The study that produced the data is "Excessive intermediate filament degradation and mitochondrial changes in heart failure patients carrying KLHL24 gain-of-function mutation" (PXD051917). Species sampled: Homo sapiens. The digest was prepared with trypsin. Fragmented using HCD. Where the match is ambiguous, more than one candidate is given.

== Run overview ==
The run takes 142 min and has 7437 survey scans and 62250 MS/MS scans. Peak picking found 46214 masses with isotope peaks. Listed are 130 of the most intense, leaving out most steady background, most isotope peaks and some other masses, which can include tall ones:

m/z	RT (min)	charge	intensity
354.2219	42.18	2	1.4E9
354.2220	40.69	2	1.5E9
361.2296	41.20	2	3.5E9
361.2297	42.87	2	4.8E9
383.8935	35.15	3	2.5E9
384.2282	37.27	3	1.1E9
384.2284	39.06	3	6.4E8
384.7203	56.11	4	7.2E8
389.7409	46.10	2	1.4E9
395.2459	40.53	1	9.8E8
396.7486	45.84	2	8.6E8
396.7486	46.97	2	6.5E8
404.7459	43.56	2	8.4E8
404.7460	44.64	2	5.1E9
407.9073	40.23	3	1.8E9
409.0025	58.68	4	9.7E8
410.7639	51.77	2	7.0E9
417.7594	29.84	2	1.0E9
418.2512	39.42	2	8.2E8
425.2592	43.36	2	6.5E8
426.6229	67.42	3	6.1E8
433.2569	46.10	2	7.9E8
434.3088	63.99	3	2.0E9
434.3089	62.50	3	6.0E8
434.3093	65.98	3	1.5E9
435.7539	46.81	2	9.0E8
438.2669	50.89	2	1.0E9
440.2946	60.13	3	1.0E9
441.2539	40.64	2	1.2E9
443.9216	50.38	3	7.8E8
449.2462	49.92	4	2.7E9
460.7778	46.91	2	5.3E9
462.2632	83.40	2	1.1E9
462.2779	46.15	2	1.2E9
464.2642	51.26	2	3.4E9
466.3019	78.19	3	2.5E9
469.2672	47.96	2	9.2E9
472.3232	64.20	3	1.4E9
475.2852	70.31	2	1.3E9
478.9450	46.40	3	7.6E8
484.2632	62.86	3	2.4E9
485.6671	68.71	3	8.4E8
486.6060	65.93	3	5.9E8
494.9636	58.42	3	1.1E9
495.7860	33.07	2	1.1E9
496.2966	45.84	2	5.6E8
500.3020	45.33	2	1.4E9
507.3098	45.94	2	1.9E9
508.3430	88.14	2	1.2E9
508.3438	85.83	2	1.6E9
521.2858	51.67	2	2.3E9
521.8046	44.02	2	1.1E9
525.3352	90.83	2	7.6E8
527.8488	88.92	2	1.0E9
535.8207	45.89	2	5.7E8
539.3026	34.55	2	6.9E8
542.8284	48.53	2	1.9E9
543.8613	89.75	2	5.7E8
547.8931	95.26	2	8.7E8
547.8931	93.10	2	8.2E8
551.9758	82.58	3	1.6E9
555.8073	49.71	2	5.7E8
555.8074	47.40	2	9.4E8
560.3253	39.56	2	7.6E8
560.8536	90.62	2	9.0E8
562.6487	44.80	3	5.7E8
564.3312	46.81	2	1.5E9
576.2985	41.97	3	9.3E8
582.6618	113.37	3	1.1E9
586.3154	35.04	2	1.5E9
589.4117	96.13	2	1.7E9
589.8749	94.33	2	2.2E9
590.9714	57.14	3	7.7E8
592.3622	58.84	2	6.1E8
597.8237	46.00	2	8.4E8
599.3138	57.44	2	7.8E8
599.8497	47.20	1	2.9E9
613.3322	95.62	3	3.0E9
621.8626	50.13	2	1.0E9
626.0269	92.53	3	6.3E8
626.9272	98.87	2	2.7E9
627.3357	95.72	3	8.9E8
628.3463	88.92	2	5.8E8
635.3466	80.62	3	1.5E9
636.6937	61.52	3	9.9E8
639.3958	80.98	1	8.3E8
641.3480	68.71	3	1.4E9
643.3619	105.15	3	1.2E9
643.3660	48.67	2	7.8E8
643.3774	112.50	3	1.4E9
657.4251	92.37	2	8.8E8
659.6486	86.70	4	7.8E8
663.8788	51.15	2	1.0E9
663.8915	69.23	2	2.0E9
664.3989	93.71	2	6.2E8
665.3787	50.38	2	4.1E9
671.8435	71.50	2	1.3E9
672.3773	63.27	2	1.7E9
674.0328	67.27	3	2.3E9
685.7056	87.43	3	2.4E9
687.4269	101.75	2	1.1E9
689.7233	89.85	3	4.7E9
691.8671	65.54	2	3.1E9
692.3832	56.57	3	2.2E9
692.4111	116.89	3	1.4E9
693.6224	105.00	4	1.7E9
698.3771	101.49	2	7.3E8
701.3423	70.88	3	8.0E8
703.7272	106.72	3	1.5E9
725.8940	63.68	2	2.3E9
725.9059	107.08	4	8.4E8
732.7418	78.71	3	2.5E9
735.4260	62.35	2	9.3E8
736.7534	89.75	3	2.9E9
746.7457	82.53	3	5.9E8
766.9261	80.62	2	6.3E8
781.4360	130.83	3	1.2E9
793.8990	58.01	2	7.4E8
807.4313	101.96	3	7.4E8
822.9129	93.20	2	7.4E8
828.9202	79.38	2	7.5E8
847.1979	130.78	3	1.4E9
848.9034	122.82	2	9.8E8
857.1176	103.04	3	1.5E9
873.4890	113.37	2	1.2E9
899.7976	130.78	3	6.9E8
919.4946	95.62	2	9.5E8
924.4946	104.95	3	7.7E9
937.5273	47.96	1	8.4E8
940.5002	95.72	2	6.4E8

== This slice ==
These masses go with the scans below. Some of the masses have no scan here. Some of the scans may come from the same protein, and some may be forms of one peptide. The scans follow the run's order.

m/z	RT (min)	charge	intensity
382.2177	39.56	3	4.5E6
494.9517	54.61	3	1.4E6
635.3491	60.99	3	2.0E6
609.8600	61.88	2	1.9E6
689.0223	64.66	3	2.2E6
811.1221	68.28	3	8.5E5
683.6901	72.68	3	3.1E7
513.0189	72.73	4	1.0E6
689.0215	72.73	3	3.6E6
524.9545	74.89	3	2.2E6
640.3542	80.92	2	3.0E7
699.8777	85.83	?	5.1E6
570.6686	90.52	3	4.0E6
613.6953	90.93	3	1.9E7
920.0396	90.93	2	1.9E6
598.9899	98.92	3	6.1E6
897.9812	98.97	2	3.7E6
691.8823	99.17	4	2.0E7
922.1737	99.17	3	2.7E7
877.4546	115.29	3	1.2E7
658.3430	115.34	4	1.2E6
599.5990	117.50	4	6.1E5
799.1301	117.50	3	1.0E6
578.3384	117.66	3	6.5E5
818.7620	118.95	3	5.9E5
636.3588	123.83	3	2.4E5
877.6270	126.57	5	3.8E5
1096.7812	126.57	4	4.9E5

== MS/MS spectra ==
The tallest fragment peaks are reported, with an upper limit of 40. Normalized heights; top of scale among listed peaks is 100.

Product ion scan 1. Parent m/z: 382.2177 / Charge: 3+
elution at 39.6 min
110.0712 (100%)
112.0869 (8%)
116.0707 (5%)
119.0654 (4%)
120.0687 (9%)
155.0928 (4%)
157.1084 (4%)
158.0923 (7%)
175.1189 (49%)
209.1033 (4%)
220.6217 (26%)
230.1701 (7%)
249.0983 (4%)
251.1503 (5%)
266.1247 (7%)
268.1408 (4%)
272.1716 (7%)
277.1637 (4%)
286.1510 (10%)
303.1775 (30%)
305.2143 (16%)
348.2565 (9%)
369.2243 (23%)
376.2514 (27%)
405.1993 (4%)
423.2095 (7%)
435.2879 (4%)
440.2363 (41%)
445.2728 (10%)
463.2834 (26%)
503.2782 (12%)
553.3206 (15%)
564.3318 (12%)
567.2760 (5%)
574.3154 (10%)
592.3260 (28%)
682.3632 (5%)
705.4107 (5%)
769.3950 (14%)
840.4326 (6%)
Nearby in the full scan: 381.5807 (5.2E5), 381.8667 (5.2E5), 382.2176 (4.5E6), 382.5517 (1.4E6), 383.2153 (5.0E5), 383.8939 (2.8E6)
What each peak is:
| m/z | ion |
|---|---|
| 110.0712 | immonium H |
| 112.0869 | immonium R-NH3 |
| 157.1084 | y1-H2O |
| 158.0923 | y1-NH3 |
| 175.1189 | y1 |
| 220.6217 | y3 2+ |
| 251.1503 | internal-LH |
| 266.1247 | internal-HQ |
| 277.1637 | y4 2+ |
| 286.1510 | y2-NH3 |
| 303.1775 | y2 |
| 305.2143 | whole tag |
| 348.2565 | a1 |
| 376.2514 | b1 |
| 423.2095 | y3-NH3 |
| 435.2879 | a2 |
| 440.2363 | y3 |
| 445.2728 | b2-H2O |
| 463.2834 | b2 |
| 553.3206 | y4 |
| 564.3318 | a3 |
| 574.3154 | b3-H2O |
| 592.3260 | b3 |
| 682.3632 | y5 |
| 705.4107 | b4 |
| 769.3950 | y6 |
Sequences that fit: {"[TMTpro]-ASELHQR": "confident, 99%"}
From: Tubulin-specific chaperone C (TBCC, Q15814)

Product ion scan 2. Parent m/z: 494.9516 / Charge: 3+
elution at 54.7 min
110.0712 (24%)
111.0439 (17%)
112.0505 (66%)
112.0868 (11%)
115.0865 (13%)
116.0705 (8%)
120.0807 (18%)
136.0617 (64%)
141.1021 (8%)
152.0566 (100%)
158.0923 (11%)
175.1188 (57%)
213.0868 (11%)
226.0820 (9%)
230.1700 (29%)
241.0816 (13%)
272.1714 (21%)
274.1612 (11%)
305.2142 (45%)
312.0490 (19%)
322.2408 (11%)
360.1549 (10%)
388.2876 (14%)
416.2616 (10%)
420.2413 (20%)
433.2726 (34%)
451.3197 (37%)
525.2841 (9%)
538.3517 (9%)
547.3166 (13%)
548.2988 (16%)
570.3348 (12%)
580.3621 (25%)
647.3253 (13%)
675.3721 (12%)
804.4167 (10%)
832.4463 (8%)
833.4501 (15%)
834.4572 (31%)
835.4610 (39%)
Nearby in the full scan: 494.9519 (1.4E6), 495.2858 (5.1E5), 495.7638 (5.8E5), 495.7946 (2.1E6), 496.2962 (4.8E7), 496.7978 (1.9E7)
What each peak is:
| m/z | ion |
|---|---|
| 305.2142 | whole tag |
| 433.2726 | b1 |
| 451.3197 | y1 |
| 547.3166 | b2 |
| 580.3621 | y2 |
| 675.3721 | b3 |
| 804.4167 | b4 |
Sequences that fit: {"[TMTpro]-QNQEVEK[TMTpro]": "fairly confident, 90%"}
From: Tubulin-specific chaperone C (TBCC, Q15814)

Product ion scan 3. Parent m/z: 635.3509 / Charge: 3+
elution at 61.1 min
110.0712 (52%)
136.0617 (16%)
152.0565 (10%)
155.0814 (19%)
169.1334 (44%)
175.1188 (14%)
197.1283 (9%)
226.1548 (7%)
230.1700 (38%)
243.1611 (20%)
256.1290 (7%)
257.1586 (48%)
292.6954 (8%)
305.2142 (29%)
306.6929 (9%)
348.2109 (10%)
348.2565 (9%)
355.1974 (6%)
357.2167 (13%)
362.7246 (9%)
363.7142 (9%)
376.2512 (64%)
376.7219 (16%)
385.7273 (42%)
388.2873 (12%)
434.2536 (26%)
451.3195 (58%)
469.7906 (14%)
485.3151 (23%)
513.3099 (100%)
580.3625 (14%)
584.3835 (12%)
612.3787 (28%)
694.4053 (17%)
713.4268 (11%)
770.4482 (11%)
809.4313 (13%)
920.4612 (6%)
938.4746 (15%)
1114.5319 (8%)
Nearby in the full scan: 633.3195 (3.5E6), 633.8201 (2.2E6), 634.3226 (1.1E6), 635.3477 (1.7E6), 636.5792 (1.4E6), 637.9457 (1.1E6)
What each peak is:
| m/z | ion |
|---|---|
| 110.0712 | immonium H |
| 155.0814 | internal-GP |
| 169.1334 | internal-PV-CO |
| 197.1283 | internal-PV |
| 256.1290 | internal-TGP |
| 257.1586 | b2 2+ |
| 305.2142 | whole tag |
| 306.6929 | b3 2+ |
| 348.2109 | b4-H2O 2+ |
| 348.2565 | a1 |
| 355.1974 | internal-VTGP |
| 357.2167 | b4 2+ |
| 376.2512 | b1 |
| 376.7219 | b5-H2O 2+ |
| 385.7273 | b5 2+ |
| 434.2536 | b6 2+ |
| 451.3195 | y1 |
| 485.3151 | a2 |
| 513.3099 | b2 |
| 580.3625 | y2 |
| 584.3835 | a3 |
| 612.3787 | b3 |
| 694.4053 | y3 |
| 713.4268 | b4 |
| 770.4482 | b5 |
| 809.4313 | y4 |
| 920.4612 | y5-H2O |
| 938.4746 | y5 |
Sequences that fit: {"[TMTpro]-AHVTGPVEDNEK[TMTpro]": "confident, 99%"}
From: Plexin-A1 (PLXNA1, Q9UIW2)

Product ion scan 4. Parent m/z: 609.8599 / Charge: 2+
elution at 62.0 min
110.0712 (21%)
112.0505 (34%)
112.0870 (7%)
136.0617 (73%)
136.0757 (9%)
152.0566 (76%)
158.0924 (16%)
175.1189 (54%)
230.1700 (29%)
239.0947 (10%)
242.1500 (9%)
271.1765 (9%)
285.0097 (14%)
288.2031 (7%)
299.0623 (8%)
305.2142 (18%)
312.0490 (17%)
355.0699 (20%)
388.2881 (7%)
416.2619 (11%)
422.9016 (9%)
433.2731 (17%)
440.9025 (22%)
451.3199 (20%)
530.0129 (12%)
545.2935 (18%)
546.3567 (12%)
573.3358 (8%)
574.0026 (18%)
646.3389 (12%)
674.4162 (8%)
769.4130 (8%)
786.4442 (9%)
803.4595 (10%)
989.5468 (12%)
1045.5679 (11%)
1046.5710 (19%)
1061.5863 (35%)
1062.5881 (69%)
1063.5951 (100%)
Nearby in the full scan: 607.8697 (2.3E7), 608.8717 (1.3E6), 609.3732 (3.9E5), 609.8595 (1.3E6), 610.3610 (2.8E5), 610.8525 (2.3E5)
What each peak is:
| m/z | ion |
|---|---|
| 112.0870 | immonium R-NH3 |
| 158.0924 | y1-NH3 |
| 175.1189 | y1 |
| 271.1765 | y2-NH3 |
| 288.2031 | y2 |
| 305.2142 | whole tag |
| 416.2619 | y3 |
| 433.2731 | b1 |
| 546.3567 | b2 |
| 674.4162 | b3 |
| 769.4130 | y6-NH3 |
| 786.4442 | y6 |
| 803.4595 | b4 |
Sequences that fit: {"[TMTpro]-QLQEQIR": "fairly confident, 85%", "[TMTpro]-QLQEQLR": "doubtful, 10%"}
The sequence fits with Ile and with Leu.
From: Serine--tRNA ligase, mitochondrial (SARS2, Q9NP81) (or a close relative)

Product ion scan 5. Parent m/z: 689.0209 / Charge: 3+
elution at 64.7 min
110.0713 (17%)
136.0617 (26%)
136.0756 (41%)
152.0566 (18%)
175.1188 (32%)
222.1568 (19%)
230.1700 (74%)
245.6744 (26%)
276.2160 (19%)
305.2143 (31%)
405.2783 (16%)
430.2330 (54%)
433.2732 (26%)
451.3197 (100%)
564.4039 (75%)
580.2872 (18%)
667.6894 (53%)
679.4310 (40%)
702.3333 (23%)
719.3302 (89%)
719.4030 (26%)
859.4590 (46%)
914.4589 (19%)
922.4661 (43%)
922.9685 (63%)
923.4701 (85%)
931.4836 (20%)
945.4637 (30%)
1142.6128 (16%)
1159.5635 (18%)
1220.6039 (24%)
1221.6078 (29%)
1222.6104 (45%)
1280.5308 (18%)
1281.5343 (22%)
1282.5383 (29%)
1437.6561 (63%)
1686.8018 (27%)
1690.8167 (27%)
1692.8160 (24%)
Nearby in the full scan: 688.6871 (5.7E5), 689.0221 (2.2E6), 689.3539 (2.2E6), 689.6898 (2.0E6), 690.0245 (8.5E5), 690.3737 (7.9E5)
What each peak is:
| m/z | ion |
|---|---|
| 136.0756 | immonium Y |
| 305.2143 | whole tag |
| 451.3197 | y1 |
| 564.4039 | y2 |
| 667.6894 | p-CH4SO 3+ |
| 679.4310 | y3 |
| 859.4590 | b5-CH4SO |
| 1159.5635 | b8-CH4SO |
| 1437.6561 | b10-CH4SO |
Sequences that fit: {"[TMTpro]-M[Oxidation]RAEDGENYDIK[TMTpro]": "fairly confident, 90%"}
From: Tubulin-specific chaperone A (TBCA, O75347)

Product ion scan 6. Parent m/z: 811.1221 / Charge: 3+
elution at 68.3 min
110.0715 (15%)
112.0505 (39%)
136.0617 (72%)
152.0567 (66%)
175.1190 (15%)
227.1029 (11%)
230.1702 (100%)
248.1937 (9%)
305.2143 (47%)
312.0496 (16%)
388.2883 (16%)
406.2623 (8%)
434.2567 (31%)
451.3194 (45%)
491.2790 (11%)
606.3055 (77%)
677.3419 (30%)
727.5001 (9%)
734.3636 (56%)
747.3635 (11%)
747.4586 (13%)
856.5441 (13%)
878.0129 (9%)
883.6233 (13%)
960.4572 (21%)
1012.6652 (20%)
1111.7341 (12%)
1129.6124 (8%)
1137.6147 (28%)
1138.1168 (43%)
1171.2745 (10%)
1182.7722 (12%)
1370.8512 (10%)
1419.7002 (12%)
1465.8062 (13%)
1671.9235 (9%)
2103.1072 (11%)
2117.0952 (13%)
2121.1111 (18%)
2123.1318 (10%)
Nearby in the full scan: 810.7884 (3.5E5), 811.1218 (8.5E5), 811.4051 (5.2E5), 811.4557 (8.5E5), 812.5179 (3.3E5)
What each peak is:
| m/z | ion |
|---|---|
| 305.2143 | whole tag |
| 406.2623 | a1 |
| 434.2567 | b1 |
| 451.3194 | y1 |
| 491.2790 | b2 |
| 606.3055 | b3 |
| 677.3419 | b4 |
| 734.3636 | b5 |
| 878.0129 | y11 2+ |
| 883.6233 | y2 |
| 960.4572 | b7 |
| 1012.6652 | y3 |
| 1111.7341 | y4 |
| 1182.7722 | y5 |
| 1370.8512 | y7 |
| 1419.7002 | b12 |
Sequences that fit: {"[TMTpro]-EGDAGPETSTAVEK[TMTpro]K[TMTpro]": "confident, 99%"}
From: Transmembrane protein 128 (TMEM128, Q5BJH2)

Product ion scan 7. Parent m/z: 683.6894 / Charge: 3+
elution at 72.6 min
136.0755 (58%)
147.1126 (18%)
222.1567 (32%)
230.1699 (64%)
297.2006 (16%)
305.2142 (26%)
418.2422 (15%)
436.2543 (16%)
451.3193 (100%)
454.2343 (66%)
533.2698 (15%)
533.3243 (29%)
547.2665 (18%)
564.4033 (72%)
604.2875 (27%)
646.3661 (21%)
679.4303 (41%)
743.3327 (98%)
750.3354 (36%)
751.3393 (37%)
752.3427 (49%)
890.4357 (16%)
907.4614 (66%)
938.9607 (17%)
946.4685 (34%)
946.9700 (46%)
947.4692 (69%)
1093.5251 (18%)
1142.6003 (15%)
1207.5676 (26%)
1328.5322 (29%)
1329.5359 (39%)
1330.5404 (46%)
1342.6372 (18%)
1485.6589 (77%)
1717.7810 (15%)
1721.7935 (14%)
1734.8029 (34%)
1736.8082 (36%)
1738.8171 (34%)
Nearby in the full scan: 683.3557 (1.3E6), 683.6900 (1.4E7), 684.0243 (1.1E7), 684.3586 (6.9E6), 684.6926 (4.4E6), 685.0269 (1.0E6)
Against scan 5, this peptide measures about 15.99 Da lighter. The peaks in common include that scan's y1, y2 and y3.
What each peak is:
| m/z | ion |
|---|---|
| 136.0755 | immonium Y |
| 305.2142 | whole tag |
| 436.2543 | b1 |
| 451.3193 | y1 |
| 454.2343 | b5 2+ |
| 547.2665 | b7 2+ |
| 564.4033 | y2 |
| 604.2875 | b8 2+ |
| 646.3661 | b3-NH3 |
| 679.4303 | y3 |
| 743.3327 | b10 2+ |
| 890.4357 | b5-NH3 |
| 907.4614 | b5 |
| 946.4685 | b6-H2O |
| 1093.5251 | b7 |
| 1142.6003 | y7 |
| 1207.5676 | b8 |
| 1485.6589 | b10 |
Sequences that fit: {"[TMTpro]-MRAEDGENYDIK[TMTpro]": "confident, 99%"}
From: Tubulin-specific chaperone A (TBCA, O75347)

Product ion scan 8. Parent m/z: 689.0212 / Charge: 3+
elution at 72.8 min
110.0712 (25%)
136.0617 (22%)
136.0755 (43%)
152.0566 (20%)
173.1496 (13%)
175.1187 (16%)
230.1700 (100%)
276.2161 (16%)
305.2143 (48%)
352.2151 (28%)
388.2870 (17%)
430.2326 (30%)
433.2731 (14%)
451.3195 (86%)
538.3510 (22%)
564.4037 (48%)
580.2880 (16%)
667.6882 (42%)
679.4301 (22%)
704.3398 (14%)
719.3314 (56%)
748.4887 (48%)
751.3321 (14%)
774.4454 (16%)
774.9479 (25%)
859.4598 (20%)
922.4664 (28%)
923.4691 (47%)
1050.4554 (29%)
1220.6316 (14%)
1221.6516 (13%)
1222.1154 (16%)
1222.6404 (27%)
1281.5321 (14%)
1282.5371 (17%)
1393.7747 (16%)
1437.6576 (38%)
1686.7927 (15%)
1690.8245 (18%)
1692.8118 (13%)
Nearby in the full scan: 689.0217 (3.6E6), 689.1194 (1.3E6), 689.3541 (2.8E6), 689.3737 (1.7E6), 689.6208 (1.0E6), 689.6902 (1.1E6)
The same precursor as scan 5, but 8 min later. The peaks in common include scan 5's y1, y2 and y3.
What each peak is:
| m/z | ion |
|---|---|
| 136.0755 | immonium Y |
| 305.2143 | whole tag |
| 451.3195 | y1 |
| 564.4037 | y2 |
| 667.6882 | p-CH4SO 3+ |
| 679.4301 | y3 |
| 751.3321 | b10 2+ |
| 859.4598 | b5-CH4SO |
| 1437.6576 | b10-CH4SO |
Sequences that fit: {"[TMTpro]-M[Oxidation]RAEDGENYDIK[TMTpro]": "fairly confident, 90%"}
From: Tubulin-specific chaperone A (TBCA, O75347)

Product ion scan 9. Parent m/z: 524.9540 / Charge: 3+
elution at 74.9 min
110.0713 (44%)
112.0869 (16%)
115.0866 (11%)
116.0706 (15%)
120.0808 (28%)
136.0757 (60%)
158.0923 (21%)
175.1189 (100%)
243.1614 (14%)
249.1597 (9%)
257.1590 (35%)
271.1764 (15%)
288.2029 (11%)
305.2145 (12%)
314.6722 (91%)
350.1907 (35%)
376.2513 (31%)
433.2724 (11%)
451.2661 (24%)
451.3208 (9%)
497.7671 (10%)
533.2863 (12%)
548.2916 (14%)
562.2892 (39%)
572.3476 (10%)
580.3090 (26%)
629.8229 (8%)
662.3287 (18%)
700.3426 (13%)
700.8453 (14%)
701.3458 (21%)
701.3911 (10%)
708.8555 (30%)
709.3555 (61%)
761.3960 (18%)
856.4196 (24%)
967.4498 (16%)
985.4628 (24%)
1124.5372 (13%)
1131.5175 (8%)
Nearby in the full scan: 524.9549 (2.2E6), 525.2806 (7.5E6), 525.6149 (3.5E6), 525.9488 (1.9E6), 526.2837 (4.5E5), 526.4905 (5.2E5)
What each peak is:
| m/z | ion |
|---|---|
| 110.0713 | immonium H |
| 112.0869 | immonium R-NH3 |
| 158.0923 | y1-NH3 |
| 175.1189 | y1 |
| 257.1590 | b2 2+ |
| 305.2145 | whole tag |
| 314.6722 | b3 2+ |
| 350.1907 | b4 2+ |
| 376.2513 | b1 |
| 533.2863 | y4 |
| 662.3287 | y5 |
| 761.3960 | y6 |
Sequences that fit: {"[TMTpro]-AHDALVEVC[Carbamidomethyl]VR": "confident, 99%"}
From: Plexin-A1 (PLXNA1, Q9UIW2)

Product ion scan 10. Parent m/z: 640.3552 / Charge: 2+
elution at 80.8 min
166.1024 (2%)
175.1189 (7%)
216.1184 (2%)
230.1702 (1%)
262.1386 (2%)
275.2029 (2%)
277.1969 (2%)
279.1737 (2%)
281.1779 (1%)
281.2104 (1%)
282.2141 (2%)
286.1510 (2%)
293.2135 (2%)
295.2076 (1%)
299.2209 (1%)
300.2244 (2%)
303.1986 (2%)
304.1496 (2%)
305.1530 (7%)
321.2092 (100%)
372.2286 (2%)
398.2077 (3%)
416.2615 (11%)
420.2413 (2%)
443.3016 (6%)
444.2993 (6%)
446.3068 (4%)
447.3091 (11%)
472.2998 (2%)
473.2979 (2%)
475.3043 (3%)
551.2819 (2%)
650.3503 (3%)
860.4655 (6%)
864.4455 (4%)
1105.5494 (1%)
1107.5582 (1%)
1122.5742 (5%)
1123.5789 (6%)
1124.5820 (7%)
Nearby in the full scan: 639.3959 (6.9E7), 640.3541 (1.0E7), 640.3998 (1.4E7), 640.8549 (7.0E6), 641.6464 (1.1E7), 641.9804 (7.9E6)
What each peak is:
| m/z | ion |
|---|---|
| 175.1189 | y1 |
| 286.1510 | y2-NH3 |
| 416.2615 | y3 |
| 420.2413 | b1 |
| 551.2819 | b2 |
| 650.3503 | b3 |
| 860.4655 | y7 |
| 864.4455 | b5 |
Sequences that fit: {"[TMTpro]-DMVVDIQR": "confident, 99%"}
From: Nuclear migration protein nudC (NUDC, Q9Y266)

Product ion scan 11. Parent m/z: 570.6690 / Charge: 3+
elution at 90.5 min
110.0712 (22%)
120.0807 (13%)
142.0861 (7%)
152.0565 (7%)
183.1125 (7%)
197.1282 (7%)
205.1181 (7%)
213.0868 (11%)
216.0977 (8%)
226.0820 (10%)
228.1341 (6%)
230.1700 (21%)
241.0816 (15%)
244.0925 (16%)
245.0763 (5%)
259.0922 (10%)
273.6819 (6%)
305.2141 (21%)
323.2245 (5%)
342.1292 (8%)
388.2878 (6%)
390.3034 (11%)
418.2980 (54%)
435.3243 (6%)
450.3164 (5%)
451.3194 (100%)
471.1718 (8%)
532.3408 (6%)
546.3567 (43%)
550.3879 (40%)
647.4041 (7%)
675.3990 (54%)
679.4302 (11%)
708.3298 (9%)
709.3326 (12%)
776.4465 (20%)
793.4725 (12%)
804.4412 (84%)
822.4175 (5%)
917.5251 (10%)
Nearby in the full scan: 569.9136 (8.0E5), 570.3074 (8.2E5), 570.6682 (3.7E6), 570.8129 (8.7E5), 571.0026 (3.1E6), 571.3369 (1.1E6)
What each peak is:
| m/z | ion |
|---|---|
| 216.0977 | internal-NE-CO |
| 226.0820 | internal-NE-H2O |
| 228.1341 | internal-IN |
| 241.0816 | internal-EE-H2O |
| 244.0925 | internal-NE |
| 259.0922 | internal-EE |
| 305.2141 | whole tag |
| 390.3034 | a1 |
| 418.2980 | b1 |
| 451.3194 | y1 |
| 546.3567 | b2 |
| 550.3879 | y2 |
| 647.4041 | a3 |
| 675.3990 | b3 |
| 679.4302 | y3 |
| 776.4465 | y4-NH3 |
| 793.4725 | y4 |
| 804.4412 | b4 |
| 917.5251 | b5 |
Sequences that fit: {"[TMTpro]-LQEEINEVK[TMTpro]": "confident, 99%"}
From: Inhibitor of nuclear factor kappa-B kinase-interacting protein (IKBIP, Q70UQ0)

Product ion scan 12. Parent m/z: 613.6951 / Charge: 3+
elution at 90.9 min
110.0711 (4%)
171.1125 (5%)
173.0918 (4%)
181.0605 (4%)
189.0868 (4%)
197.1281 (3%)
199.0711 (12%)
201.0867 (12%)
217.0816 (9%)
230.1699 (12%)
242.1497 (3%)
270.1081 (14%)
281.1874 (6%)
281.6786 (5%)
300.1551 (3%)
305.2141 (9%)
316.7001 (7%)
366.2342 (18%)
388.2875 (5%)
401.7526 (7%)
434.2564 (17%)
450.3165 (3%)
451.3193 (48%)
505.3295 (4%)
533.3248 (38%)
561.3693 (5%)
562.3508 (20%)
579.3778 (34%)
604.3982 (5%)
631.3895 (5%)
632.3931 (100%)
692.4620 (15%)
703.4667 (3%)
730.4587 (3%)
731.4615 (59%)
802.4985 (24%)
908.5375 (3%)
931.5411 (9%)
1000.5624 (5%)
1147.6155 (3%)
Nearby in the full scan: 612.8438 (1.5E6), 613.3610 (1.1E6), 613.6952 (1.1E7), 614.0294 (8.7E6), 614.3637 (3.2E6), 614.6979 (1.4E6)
What each peak is:
| m/z | ion |
|---|---|
| 171.1125 | internal-VA |
| 173.0918 | internal-AE-CO |
| 189.0868 | internal-ES-CO |
| 199.0711 | internal-ES-H2O |
| 201.0867 | internal-AE |
| 217.0816 | internal-ES |
| 242.1497 | internal-LQ |
| 281.6786 | y2-NH3 2+ |
| 300.1551 | internal-VAE |
| 305.2141 | whole tag |
| 434.2564 | b1 |
| 451.3193 | y1 |
| 505.3295 | a2 |
| 533.3248 | b2 |
| 561.3693 | y2-H2O |
| 562.3508 | y2-NH3 |
| 579.3778 | y2 |
| 604.3982 | a3 |
| 632.3931 | b3 |
| 692.4620 | y3 |
| 703.4667 | a4 |
| 731.4615 | b4 |
| 802.4985 | b5 |
| 908.5375 | y5 |
| 931.5411 | b6 |
| 1000.5624 | b7-H2O |
| 1147.6155 | b8 |
Sequences that fit: {"[TMTpro]-EVVVAESELQK[TMTpro]": "confident, 99%"}
From: Protein DPCD (DPCD, Q9BVM2)

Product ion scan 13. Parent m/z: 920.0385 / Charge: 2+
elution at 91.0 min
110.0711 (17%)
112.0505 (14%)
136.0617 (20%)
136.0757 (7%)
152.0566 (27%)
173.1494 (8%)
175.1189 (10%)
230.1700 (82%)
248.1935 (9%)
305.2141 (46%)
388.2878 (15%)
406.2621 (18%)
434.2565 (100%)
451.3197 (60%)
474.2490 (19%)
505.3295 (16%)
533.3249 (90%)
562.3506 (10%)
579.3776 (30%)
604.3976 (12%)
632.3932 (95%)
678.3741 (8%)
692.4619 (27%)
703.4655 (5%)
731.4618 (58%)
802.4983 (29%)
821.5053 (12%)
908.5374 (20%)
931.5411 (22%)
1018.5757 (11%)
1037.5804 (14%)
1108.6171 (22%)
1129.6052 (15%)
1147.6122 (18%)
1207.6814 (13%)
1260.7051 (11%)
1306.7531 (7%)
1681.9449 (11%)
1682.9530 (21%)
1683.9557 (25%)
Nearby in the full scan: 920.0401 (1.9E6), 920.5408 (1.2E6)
Same neutral mass as scan 12, in a different charge state and at about the same time. Recurring here: scan 12's b4, b5, b6, b8, y1, y2, y3 and y5.
What each peak is:
| m/z | ion |
|---|---|
| 305.2141 | whole tag |
| 406.2621 | a1 |
| 434.2565 | b1 |
| 451.3197 | y1 |
| 505.3295 | a2 |
| 533.3249 | b2 |
| 562.3506 | y2-NH3 |
| 579.3776 | y2 |
| 604.3976 | a3 |
| 632.3932 | b3 |
| 692.4619 | y3 |
| 703.4655 | a4 |
| 731.4618 | b4 |
| 802.4983 | b5 |
| 821.5053 | y4 |
| 908.5374 | y5 |
| 931.5411 | b6 |
| 1018.5757 | b7 |
| 1037.5804 | y6 |
| 1108.6171 | y7 |
| 1129.6052 | b8-H2O |
| 1147.6122 | b8 |
| 1207.6814 | y8 |
| 1260.7051 | b9 |
| 1306.7531 | y9 |
Sequences that fit: {"[TMTpro]-EVVVAESELQK[TMTpro]": "confident, 99%"}
From: Protein DPCD (DPCD, Q9BVM2)

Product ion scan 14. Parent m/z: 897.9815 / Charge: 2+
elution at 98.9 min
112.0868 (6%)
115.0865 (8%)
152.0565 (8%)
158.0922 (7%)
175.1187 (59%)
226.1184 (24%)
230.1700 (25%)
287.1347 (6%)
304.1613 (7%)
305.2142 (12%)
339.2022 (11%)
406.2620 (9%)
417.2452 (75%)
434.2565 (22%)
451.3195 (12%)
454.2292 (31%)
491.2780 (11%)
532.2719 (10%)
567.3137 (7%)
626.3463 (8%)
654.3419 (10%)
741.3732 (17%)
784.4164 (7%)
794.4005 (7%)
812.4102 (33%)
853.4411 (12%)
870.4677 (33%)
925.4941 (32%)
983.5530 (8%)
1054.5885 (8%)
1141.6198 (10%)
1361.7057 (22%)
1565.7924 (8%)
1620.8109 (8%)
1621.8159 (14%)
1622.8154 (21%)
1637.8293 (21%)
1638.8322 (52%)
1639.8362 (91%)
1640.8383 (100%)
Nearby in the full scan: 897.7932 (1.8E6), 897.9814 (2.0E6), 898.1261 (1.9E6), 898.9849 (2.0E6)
What each peak is:
| m/z | ion |
|---|---|
| 112.0868 | immonium R-NH3 |
| 158.0922 | y1-NH3 |
| 175.1187 | y1 |
| 226.1184 | internal-PQ |
| 287.1347 | y2-NH3 |
| 304.1613 | y2 |
| 305.2142 | whole tag |
| 339.2022 | internal-LPQ |
| 406.2620 | a1 |
| 417.2452 | y3 |
| 434.2565 | b1 |
| 454.2292 | internal-PQLD |
| 491.2780 | b2 |
| 532.2719 | y4 |
| 567.3137 | internal-PQLDI |
| 626.3463 | a3 |
| 654.3419 | b3 |
| 741.3732 | b4 |
| 784.4164 | a5 |
| 794.4005 | b5-H2O |
| 812.4102 | b5 |
| 853.4411 | y7-NH3 |
| 870.4677 | y7 |
| 925.4941 | b6 |
| 983.5530 | y8 |
| 1054.5885 | y9 |
| 1141.6198 | y10 |
| 1361.7057 | y12 |
Sequences that fit: {"[TMTpro]-EGYSALPQLDIER": "confident, 99%"}
From: Serine--tRNA ligase, mitochondrial (SARS2, Q9NP81)

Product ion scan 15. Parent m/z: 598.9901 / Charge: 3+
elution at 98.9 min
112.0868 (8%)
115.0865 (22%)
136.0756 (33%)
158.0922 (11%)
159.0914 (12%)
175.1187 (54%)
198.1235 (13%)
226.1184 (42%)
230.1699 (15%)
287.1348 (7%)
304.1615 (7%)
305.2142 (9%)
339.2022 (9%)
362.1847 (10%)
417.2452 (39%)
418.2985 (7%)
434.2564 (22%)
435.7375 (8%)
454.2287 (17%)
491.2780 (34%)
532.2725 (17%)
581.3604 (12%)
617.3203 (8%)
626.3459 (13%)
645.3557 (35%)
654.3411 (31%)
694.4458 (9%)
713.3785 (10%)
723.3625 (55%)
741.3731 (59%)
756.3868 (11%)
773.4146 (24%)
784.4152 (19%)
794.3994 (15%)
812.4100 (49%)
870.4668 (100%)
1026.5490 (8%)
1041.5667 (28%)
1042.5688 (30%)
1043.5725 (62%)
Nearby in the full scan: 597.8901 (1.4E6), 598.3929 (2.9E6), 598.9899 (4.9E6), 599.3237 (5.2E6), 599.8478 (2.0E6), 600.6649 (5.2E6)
Same neutral mass as scan 14, at another charge and at about the same time. Shared peaks include that scan's b3, b4, b5, y1, y2, y3, y4 and y7.
What each peak is:
| m/z | ion |
|---|---|
| 112.0868 | immonium R-NH3 |
| 136.0756 | immonium Y |
| 158.0922 | y1-NH3 |
| 175.1187 | y1 |
| 198.1235 | internal-PQ-CO |
| 226.1184 | internal-PQ |
| 287.1348 | y2-NH3 |
| 304.1615 | y2 |
| 305.2142 | whole tag |
| 339.2022 | internal-LPQ |
| 417.2452 | y3 |
| 434.2564 | b1 |
| 435.7375 | y7 2+ |
| 454.2287 | internal-PQLD |
| 491.2780 | b2 |
| 532.2725 | y4 |
| 626.3459 | a3 |
| 645.3557 | y5 |
| 654.3411 | b3 |
| 713.3785 | a4 |
| 723.3625 | b4-H2O |
| 741.3731 | b4 |
| 756.3868 | y6-NH3 |
| 773.4146 | y6 |
| 784.4152 | a5 |
| 794.3994 | b5-H2O |
| 812.4100 | b5 |
| 870.4668 | y7 |
Sequences that fit: {"[TMTpro]-EGYSALPQLDIER": "confident, 99%"}
From: Serine--tRNA ligase, mitochondrial (SARS2, Q9NP81)

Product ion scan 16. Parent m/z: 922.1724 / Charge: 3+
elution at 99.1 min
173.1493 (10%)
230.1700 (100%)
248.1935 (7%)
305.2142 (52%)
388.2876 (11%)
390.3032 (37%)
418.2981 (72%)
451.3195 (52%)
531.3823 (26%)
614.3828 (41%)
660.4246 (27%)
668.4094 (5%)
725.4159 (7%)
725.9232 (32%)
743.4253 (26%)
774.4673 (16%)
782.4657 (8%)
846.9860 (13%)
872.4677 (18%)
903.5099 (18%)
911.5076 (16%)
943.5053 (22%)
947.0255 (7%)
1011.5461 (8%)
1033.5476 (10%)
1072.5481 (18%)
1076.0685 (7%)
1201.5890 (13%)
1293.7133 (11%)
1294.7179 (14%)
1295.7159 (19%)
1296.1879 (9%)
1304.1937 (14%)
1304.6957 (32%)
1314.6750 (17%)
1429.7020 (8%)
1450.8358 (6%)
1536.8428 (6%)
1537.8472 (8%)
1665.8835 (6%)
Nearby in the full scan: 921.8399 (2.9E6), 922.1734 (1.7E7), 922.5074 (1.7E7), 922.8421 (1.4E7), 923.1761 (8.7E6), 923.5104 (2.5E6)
What each peak is:
| m/z | ion |
|---|---|
| 305.2142 | whole tag |
| 390.3032 | a1 |
| 418.2981 | b1 |
| 451.3195 | y1 |
| 531.3823 | b2 |
| 614.3828 | y2 |
| 660.4246 | b3 |
| 668.4094 | b6 2+ |
| 725.4159 | y3-H2O |
| 725.9232 | b7 2+ |
| 743.4253 | y3 |
| 774.4673 | b4 |
| 782.4657 | b8 2+ |
| 846.9860 | b9 2+ |
| 872.4677 | y4 |
| 903.5099 | b5 |
| 911.5076 | b10 2+ |
| 943.5053 | y5 |
| 947.0255 | b11 2+ |
| 1011.5461 | b12 2+ |
| 1072.5481 | y6 |
| 1076.0685 | b13 2+ |
| 1201.5890 | y7 |
| 1314.6750 | y8 |
| 1429.7020 | y9 |
| 1450.8358 | b7 |
Sequences that fit: {"[TMTpro]-ILENEK[TMTpro]DLEEAEEYK[TMTpro]": "confident, 99%"}
From: Tubulin-specific chaperone A (TBCA, O75347)

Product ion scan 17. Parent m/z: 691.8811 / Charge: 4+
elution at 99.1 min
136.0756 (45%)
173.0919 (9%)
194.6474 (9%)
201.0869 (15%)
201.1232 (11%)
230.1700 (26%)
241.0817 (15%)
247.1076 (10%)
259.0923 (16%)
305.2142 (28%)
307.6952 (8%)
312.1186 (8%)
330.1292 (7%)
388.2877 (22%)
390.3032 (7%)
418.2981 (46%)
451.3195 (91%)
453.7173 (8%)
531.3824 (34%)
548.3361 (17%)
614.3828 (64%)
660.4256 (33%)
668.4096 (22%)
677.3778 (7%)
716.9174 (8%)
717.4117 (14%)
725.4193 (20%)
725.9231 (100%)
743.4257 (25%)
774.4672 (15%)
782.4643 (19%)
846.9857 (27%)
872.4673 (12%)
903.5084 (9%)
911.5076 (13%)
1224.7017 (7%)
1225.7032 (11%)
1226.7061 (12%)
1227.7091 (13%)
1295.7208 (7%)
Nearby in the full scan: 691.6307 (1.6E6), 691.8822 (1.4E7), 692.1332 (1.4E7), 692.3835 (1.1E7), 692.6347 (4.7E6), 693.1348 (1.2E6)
The same neutral mass as scan 16, in a different charge state and at about the same time. Recurring here: scan 16's b7 2+, b8 2+, b9 2+, b10 2+, y1, y2, y3 and y4.
What each peak is:
| m/z | ion |
|---|---|
| 136.0756 | immonium Y |
| 173.0919 | internal-EA-CO |
| 201.0869 | internal-EA |
| 241.0817 | internal-EE-H2O |
| 259.0923 | internal-EE |
| 305.2142 | whole tag |
| 307.6952 | y2 2+ |
| 312.1186 | internal-EEA-H2O |
| 330.1292 | internal-EEA |
| 390.3032 | a1 |
| 418.2981 | b1 |
| 451.3195 | y1 |
| 531.3824 | b2 |
| 548.3361 | internal-K[TMTpro]D |
| 614.3828 | y2 |
| 660.4256 | b3 |
| 668.4096 | b6 2+ |
| 677.3778 | internal-EK[TMTpro]D |
| 716.9174 | b7-H2O 2+ |
| 717.4117 | b7-NH3 2+ |
| 725.4193 | y3-H2O |
| 725.9231 | b7 2+ |
| 743.4257 | y3 |
| 774.4672 | b4 |
| 782.4643 | b8 2+ |
| 846.9857 | b9 2+ |
| 872.4673 | y4 |
| 903.5084 | b5 |
| 911.5076 | b10 2+ |
Sequences that fit: {"[TMTpro]-ILENEK[TMTpro]DLEEAEEYK[TMTpro]": "confident, 99%"}
From: Tubulin-specific chaperone A (TBCA, O75347)

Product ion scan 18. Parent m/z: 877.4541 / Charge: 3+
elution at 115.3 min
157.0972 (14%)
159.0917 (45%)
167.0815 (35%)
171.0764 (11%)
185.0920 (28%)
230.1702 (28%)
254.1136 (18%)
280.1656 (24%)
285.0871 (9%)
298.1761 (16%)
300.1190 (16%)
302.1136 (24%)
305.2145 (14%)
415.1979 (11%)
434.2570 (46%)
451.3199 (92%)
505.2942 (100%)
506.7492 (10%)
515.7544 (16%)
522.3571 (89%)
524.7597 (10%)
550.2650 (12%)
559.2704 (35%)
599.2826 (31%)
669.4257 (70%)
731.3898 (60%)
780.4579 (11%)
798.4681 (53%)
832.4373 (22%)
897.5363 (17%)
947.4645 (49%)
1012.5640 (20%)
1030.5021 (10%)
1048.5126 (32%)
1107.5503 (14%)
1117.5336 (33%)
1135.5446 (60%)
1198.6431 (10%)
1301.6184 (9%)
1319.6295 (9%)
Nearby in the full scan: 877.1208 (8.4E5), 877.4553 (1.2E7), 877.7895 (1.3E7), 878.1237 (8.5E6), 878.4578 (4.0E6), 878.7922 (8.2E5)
What each peak is:
| m/z | ion |
|---|---|
| 157.0972 | internal-SP-CO |
| 159.0917 | immonium W |
| 167.0815 | internal-SP-H2O |
| 185.0920 | internal-SP |
| 280.1656 | internal-PSL-H2O |
| 298.1761 | internal-PSL |
| 302.1136 | internal-WD |
| 305.2145 | whole tag |
| 415.1979 | internal-LWD |
| 434.2570 | b1 |
| 451.3199 | y1 |
| 505.2942 | b2 |
| 522.3571 | y2 |
| 599.2826 | internal-PSLWD |
| 669.4257 | y3 |
| 731.3898 | b4 |
| 780.4579 | y4-H2O |
| 798.4681 | y4 |
| 832.4373 | b5 |
| 897.5363 | y5 |
| 947.4645 | b6 |
| 1012.5640 | y6 |
| 1030.5021 | b7-H2O |
| 1048.5126 | b7 |
| 1107.5503 | a8 |
| 1117.5336 | b8-H2O |
| 1135.5446 | b8 |
| 1198.6431 | y7 |
| 1301.6184 | b10-H2O |
| 1319.6295 | b10 |
Sequences that fit: {"[TMTpro]-EAPETDTSPSLWDVEFAK[TMTpro]": "confident, 99%"}
From: Small ribosomal subunit protein mS31 (MRPS31, Q92665)

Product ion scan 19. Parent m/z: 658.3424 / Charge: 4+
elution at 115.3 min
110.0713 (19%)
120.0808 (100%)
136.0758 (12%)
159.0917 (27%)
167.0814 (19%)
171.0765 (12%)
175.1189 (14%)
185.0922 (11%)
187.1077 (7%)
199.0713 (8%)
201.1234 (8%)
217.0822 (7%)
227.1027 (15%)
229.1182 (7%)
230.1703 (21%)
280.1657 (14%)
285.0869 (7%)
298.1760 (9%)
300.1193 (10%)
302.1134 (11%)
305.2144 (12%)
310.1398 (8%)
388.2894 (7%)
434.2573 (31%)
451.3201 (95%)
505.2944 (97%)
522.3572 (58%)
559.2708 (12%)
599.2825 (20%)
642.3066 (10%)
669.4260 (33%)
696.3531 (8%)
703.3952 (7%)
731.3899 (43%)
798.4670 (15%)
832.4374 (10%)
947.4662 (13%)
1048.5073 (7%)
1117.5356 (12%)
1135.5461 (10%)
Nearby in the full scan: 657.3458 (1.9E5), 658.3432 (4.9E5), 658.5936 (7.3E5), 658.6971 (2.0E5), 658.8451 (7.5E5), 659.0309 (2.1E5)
The same neutral mass as scan 18, in a different charge state and at about the same time. The peaks in common include that scan's b5, b6, b7, b8, y1, y2, y3 and y4.
What each peak is:
| m/z | ion |
|---|---|
| 120.0808 | immonium F |
| 159.0917 | immonium W |
| 167.0814 | internal-SP-H2O |
| 185.0922 | internal-SP |
| 199.0713 | internal-TD-H2O |
| 201.1234 | internal-SL |
| 217.0822 | internal-TD |
| 227.1027 | internal-PE |
| 229.1182 | internal-VE |
| 280.1657 | internal-PSL-H2O |
| 298.1760 | internal-PSL |
| 302.1134 | internal-WD |
| 305.2144 | whole tag |
| 434.2573 | b1 |
| 451.3201 | y1 |
| 505.2944 | b2 |
| 522.3572 | y2 |
| 599.2825 | internal-PSLWD |
| 669.4260 | y3 |
| 703.3952 | a4 |
| 731.3899 | b4 |
| 798.4670 | y4 |
| 832.4374 | b5 |
| 947.4662 | b6 |
| 1048.5073 | b7 |
| 1117.5356 | b8-H2O |
| 1135.5461 | b8 |
Sequences that fit: {"[TMTpro]-EAPETDTSPSLWDVEFAK[TMTpro]": "confident, 99%"}
From: Small ribosomal subunit protein mS31 (MRPS31, Q92665)

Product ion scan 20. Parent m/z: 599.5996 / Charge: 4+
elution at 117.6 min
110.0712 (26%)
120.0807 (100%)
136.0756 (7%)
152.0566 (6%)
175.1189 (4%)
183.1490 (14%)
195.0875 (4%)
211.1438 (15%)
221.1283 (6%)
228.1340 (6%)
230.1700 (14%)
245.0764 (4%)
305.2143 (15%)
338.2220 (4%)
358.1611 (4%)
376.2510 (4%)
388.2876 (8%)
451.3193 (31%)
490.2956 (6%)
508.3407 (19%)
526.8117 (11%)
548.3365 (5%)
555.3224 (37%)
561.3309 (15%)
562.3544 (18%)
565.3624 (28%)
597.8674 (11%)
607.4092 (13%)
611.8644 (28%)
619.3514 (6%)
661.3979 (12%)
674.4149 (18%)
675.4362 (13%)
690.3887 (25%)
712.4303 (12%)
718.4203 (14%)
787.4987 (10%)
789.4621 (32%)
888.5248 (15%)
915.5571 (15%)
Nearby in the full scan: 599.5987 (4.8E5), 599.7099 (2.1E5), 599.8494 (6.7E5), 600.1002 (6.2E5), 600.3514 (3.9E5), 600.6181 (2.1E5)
What each peak is:
| m/z | ion |
|---|---|
| 110.0712 | immonium H |
| 120.0807 | immonium F |
| 195.0875 | internal-HG |
| 305.2143 | whole tag |
| 451.3193 | y1 |
| 490.2956 | b3 |
| 526.8117 | b8 2+ |
| 548.3365 | y2-NH3 |
| 555.3224 | b9 2+ |
| 561.3309 | b4 |
| 565.3624 | y2 |
| 611.8644 | b10 2+ |
| 661.3979 | b11 2+ |
| 674.4149 | b5 |
| 712.4303 | y3 |
| 718.4203 | b12 2+ |
| 787.4987 | b6 |
| 915.5571 | b7 |
Sequences that fit: {"[TMTpro]-GAGALLQHGLVNFTFNK[TMTpro]": "confident, 99%"}
From: Serine--tRNA ligase, mitochondrial (SARS2, Q9NP81)

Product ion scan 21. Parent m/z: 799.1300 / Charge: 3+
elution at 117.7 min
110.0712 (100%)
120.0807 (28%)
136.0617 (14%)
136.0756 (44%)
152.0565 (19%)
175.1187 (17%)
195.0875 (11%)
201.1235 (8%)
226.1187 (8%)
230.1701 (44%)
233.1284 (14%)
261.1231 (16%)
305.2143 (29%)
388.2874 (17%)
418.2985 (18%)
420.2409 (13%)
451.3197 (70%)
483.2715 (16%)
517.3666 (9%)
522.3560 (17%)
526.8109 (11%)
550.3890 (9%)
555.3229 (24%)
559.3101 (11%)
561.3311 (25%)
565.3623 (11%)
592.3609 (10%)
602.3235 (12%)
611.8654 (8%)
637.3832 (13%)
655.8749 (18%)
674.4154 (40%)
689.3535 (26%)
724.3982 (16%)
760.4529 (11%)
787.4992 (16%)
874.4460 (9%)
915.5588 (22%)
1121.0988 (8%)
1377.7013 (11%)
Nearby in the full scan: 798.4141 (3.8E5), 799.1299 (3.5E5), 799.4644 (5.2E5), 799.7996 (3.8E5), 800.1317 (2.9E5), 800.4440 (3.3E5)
Same neutral mass as scan 20, in a different charge state and at about the same time. The peaks in common include that scan's b5, b6, b7, b8 2+, b9 2+, b10 2+, y1 and y2.
What each peak is:
| m/z | ion |
|---|---|
| 110.0712 | immonium H |
| 120.0807 | immonium F |
| 195.0875 | internal-HG |
| 305.2143 | whole tag |
| 451.3197 | y1 |
| 526.8109 | b8 2+ |
| 555.3229 | b9 2+ |
| 561.3311 | b4 |
| 565.3623 | y2 |
| 611.8654 | b10 2+ |
| 674.4154 | b5 |
| 787.4992 | b6 |
| 915.5588 | b7 |
Sequences that fit: {"[TMTpro]-GAGALLQHGLVNFTFNK[TMTpro]": "confident, 99%"}
From: Serine--tRNA ligase, mitochondrial (SARS2, Q9NP81)

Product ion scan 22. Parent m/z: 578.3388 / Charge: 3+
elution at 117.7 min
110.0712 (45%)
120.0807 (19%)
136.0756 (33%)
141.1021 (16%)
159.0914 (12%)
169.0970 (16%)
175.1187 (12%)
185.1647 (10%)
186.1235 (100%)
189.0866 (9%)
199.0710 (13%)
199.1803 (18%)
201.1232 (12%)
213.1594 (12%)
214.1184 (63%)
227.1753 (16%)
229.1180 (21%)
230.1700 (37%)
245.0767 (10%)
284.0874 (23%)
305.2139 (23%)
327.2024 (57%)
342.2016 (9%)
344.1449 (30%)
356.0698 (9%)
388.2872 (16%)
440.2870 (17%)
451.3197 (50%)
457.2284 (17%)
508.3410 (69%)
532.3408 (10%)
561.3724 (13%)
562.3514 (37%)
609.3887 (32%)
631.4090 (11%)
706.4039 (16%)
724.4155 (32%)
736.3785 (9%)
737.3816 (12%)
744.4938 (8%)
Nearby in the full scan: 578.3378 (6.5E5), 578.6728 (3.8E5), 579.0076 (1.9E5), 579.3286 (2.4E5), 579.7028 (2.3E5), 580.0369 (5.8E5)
What each peak is:
| m/z | ion |
|---|---|
| 185.1647 | internal-VL-CO |
| 186.1235 | a2 |
| 199.1803 | internal-LI-CO |
| 201.1232 | internal-VE-CO |
| 213.1594 | internal-VL |
| 214.1184 | b2 |
| 227.1753 | internal-LI |
| 229.1180 | internal-VE |
| 245.0767 | internal-ED |
| 305.2139 | whole tag |
| 327.2024 | b3 |
| 342.2016 | internal-IVE |
| 344.1449 | internal-VED |
| 440.2870 | b4 |
| 451.3197 | y1 |
| 457.2284 | internal-IVED |
| 508.3410 | y2 |
| 609.3887 | y3 |
| 706.4039 | y4-H2O |
| 724.4155 | y4 |
Sequences that fit: {"NVLIVEDIIDTGK[TMTpro]": "confident, 99%"}
From: Hypoxanthine-guanine phosphoribosyltransferase (HPRT1, P00492)

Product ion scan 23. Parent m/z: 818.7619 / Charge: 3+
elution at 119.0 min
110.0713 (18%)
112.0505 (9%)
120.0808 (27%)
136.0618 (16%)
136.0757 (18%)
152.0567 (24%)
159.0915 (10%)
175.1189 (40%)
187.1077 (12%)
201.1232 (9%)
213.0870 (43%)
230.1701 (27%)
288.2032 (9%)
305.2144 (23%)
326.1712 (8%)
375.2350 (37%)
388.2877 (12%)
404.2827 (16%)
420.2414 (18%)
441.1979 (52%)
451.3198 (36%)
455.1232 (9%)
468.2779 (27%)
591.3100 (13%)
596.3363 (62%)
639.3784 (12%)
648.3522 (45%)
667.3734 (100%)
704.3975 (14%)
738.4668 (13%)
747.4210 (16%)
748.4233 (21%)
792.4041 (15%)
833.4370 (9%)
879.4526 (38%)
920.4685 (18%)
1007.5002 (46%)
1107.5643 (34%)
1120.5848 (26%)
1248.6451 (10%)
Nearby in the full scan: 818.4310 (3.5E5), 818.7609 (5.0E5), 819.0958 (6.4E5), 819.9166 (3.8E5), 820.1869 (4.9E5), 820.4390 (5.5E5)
What each peak is:
| m/z | ion |
|---|---|
| 136.0757 | immonium Y |
| 175.1189 | y1 |
| 201.1232 | internal-LS |
| 213.0870 | internal-PD |
| 288.2032 | y2 |
| 305.2144 | whole tag |
| 326.1712 | internal-PDI |
| 375.2350 | y3 |
| 441.1979 | internal-PDID |
| 468.2779 | b1 |
| 591.3100 | y5 |
| 596.3363 | b2 |
| 639.3784 | a3 |
| 667.3734 | b3 |
| 704.3975 | y6 |
| 833.4370 | y7 |
| 879.4526 | b5 |
| 920.4685 | y8 |
| 1007.5002 | y9 |
| 1107.5643 | b7 |
| 1120.5848 | y10 |
| 1248.6451 | y11 |
Sequences that fit: {"[TMTpro]-YQAPDIDVQLSSELTDSLR": "confident, 99%"}
From: Ribosome biogenesis protein NOP53 (NOP53, Q9NZM5)

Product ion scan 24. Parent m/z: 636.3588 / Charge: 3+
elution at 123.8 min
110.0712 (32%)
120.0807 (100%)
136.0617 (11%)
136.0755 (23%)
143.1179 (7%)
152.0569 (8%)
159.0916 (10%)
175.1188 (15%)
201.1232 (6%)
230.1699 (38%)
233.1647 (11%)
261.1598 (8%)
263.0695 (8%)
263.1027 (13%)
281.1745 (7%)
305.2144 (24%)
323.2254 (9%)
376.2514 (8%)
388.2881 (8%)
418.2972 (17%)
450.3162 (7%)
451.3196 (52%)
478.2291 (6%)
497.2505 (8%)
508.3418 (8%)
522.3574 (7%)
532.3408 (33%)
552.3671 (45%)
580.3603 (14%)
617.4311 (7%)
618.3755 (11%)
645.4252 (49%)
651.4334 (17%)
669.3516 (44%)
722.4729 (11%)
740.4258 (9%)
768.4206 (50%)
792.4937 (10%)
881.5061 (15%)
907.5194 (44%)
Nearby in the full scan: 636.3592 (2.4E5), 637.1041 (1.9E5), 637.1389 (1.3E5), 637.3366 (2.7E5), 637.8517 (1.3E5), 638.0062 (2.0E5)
What each peak is:
| m/z | ion |
|---|---|
| 120.0807 | immonium F |
| 201.1232 | internal-VT |
| 233.1647 | internal-IF-CO |
| 261.1598 | internal-IF |
| 263.1027 | internal-FD |
| 305.2144 | whole tag |
| 418.2972 | b1 |
| 451.3196 | y1 |
| 532.3408 | b2 |
| 552.3671 | y2 |
| 617.4311 | a3 |
| 645.4252 | b3 |
| 651.4334 | y3 |
| 722.4729 | y4 |
| 792.4937 | b4 |
| 907.5194 | b5 |
Sequences that fit: {"[TMTpro]-LNIFDMM[Oxidation]AVTK[TMTpro]": "tentative, 55%", "[TMTpro]-LNIFDM[Oxidation]MAVTK[TMTpro]": "tentative, 45%"}
The peaks do not settle the modification site.
From: Small ribosomal subunit protein mS31 (MRPS31, Q92665)

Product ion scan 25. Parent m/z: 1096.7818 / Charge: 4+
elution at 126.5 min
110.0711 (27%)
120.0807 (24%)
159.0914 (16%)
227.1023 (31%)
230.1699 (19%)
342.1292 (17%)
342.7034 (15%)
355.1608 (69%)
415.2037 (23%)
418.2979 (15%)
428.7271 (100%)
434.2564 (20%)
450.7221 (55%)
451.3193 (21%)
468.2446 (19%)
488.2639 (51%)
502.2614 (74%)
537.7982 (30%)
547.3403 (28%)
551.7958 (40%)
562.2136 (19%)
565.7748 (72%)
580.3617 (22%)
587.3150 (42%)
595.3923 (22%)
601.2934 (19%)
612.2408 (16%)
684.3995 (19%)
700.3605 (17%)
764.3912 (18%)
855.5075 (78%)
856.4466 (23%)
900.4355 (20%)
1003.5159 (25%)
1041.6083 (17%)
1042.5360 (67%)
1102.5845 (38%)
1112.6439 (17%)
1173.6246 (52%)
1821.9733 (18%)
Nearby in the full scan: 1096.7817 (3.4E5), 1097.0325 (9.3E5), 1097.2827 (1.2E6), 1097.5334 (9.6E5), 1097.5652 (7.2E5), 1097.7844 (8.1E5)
What each peak is:
| m/z | ion |
|---|---|
| 110.0711 | immonium H |
| 120.0807 | immonium F |
| 159.0914 | immonium W |
| 227.1023 | internal-PE |
| 342.7034 | b3 2+ |
| 355.1608 | internal-PEQ |
| 428.7271 | b5 2+ |
| 434.2564 | b1 |
| 451.3193 | y1 |
| 468.2446 | internal-PEQL |
| 502.2614 | b6 2+ |
| 547.3403 | b2 |
| 551.7958 | b7 2+ |
| 562.2136 | internal-PYGED |
| 580.3617 | y2 |
| 587.3150 | b8 2+ |
| 612.2408 | internal-PFHDD |
| 684.3995 | b3 |
| 700.3605 | b10 2+ |
| 764.3912 | b11 2+ |
| 856.4466 | b5 |
| 1003.5159 | b6 |
| 1042.5360 | y6 |
| 1102.5845 | b7 |
| 1173.6246 | b8 |
Sequences that fit: {"[TMTpro]-ELHGDFVAPEQLWPYGEDVPFHDDLMPSYDEK[TMTpro]": "fairly confident, 90%"}
From: Protein O-mannose kinase (POMK, Q9H5K3)

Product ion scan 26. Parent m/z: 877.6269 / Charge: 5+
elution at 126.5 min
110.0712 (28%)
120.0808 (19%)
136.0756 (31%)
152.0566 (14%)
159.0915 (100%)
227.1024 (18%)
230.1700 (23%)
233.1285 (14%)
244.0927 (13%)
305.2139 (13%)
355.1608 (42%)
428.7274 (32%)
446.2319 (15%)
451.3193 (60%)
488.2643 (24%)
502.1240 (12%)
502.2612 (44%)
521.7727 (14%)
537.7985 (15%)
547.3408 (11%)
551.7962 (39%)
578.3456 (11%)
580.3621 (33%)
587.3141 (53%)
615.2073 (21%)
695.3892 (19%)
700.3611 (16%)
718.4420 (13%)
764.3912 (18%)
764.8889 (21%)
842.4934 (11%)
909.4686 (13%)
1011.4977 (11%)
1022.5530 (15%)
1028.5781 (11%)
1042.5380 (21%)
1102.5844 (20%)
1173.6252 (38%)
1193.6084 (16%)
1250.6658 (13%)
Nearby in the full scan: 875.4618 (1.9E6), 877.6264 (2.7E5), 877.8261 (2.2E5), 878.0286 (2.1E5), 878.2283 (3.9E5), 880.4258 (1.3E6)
Same neutral mass as scan 25, at another charge and at about the same time. Recurring here: scan 25's b7 2+, b8, b8 2+, b10 2+, b11 2+, y1, y2 and y6.
What each peak is:
| m/z | ion |
|---|---|
| 110.0712 | immonium H |
| 120.0808 | immonium F |
| 136.0756 | immonium Y |
| 159.0915 | immonium W |
| 227.1024 | internal-PE |
| 305.2139 | whole tag |
| 355.1608 | internal-PEQ |
| 428.7274 | b5 2+ |
| 451.3193 | y1 |
| 502.2612 | b6 2+ |
| 521.7727 | y6 2+ |
| 547.3408 | b2 |
| 551.7962 | b7 2+ |
| 580.3621 | y2 |
| 587.3141 | b8 2+ |
| 695.3892 | y3 |
| 700.3611 | b10 2+ |
| 764.3912 | b11 2+ |
| 764.8889 | b11 2+ 13C |
| 1042.5380 | y6 |
| 1102.5844 | b7 |
| 1173.6252 | b8 |
Sequences that fit: {"[TMTpro]-ELHGDFVAPEQLWPYGEDVPFHDDLMPSYDEK[TMTpro]": "fairly confident, 90%"}
From: Protein O-mannose kinase (POMK, Q9H5K3)

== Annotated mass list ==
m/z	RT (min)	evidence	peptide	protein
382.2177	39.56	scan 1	[TMTpro]-ASELHQR	TBCC
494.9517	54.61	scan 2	[TMTpro]-QNQEVEK[TMTpro]	TBCC
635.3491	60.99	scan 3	[TMTpro]-AHVTGPVEDNEK[TMTpro]	PLXNA1
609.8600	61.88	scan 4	[TMTpro]-QLQEQIR	SARS2 (or a close relative)
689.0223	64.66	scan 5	[TMTpro]-M[Oxidation]RAEDGENYDIK[TMTpro]	TBCA
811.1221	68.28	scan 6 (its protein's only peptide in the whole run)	[TMTpro]-EGDAGPETSTAVEK[TMTpro]K[TMTpro]	TMEM128 (rests on one peptide)
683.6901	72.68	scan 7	[TMTpro]-MRAEDGENYDIK[TMTpro]	TBCA
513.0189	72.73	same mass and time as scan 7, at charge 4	[TMTpro]-MRAEDGENYDIK[TMTpro]	TBCA
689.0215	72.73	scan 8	[TMTpro]-M[Oxidation]RAEDGENYDIK[TMTpro]	TBCA
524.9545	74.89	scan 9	[TMTpro]-AHDALVEVC[Carbamidomethyl]VR	PLXNA1
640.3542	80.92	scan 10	[TMTpro]-DMVVDIQR	NUDC
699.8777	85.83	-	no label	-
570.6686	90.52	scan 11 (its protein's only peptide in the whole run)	[TMTpro]-LQEEINEVK[TMTpro]	IKBIP (rests on one peptide)
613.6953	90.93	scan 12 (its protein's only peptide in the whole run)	[TMTpro]-EVVVAESELQK[TMTpro]	DPCD (rests on one peptide)
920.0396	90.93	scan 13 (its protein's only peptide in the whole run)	[TMTpro]-EVVVAESELQK[TMTpro]	DPCD (rests on one peptide)
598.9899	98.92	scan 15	[TMTpro]-EGYSALPQLDIER	SARS2
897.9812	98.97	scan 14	[TMTpro]-EGYSALPQLDIER	SARS2
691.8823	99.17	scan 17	[TMTpro]-ILENEK[TMTpro]DLEEAEEYK[TMTpro]	TBCA
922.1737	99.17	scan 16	[TMTpro]-ILENEK[TMTpro]DLEEAEEYK[TMTpro]	TBCA
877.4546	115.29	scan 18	[TMTpro]-EAPETDTSPSLWDVEFAK[TMTpro]	MRPS31
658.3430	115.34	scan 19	[TMTpro]-EAPETDTSPSLWDVEFAK[TMTpro]	MRPS31
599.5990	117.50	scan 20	[TMTpro]-GAGALLQHGLVNFTFNK[TMTpro]	SARS2
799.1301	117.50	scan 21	[TMTpro]-GAGALLQHGLVNFTFNK[TMTpro]	SARS2
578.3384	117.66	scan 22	NVLIVEDIIDTGK[TMTpro]	HPRT1
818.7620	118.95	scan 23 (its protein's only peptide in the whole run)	[TMTpro]-YQAPDIDVQLSSELTDSLR	NOP53 (rests on one peptide)
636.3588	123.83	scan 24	[TMTpro]-LNIFDMM[Oxidation]AVTK[TMTpro] (site uncertain)	MRPS31
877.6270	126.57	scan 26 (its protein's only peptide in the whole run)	[TMTpro]-ELHGDFVAPEQLWPYGEDVPFHDDLMPSYDEK[TMTpro]	POMK (rests on one peptide)
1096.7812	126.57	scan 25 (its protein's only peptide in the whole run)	[TMTpro]-ELHGDFVAPEQLWPYGEDVPFHDDLMPSYDEK[TMTpro]	POMK (rests on one peptide)

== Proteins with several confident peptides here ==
- Scans 1 and 2: 2 peptides of Tubulin-specific chaperone C (TBCC, Q15814). These scans cover residues 48-54 and 198-204 of its 346 residues.
- Scans 3 and 9: 2 peptides of Plexin-A1 (PLXNA1, Q9UIW2). These scans cover residues 83-94 and 932-942 of its 1896 residues.
- Scans 4, 14, 15, 20 and 21: 3 peptides of Serine--tRNA ligase, mitochondrial (SARS2, Q9NP81). These scans cover residues 50-62, 98-104 and 233-249 of its 518 residues. 1 of the peptides could also come from a close relative.
- Scans 5, 7, 8, 16 and 17: 2 peptides of Tubulin-specific chaperone A (TBCA, O75347). These scans cover residues 40-51 and 81-95 of its 108 residues.
- Scans 18, 19 and 24: 2 peptides of Small ribosomal subunit protein mS31 (MRPS31, Q92665). These scans cover residues 256-284 of its 395 residues.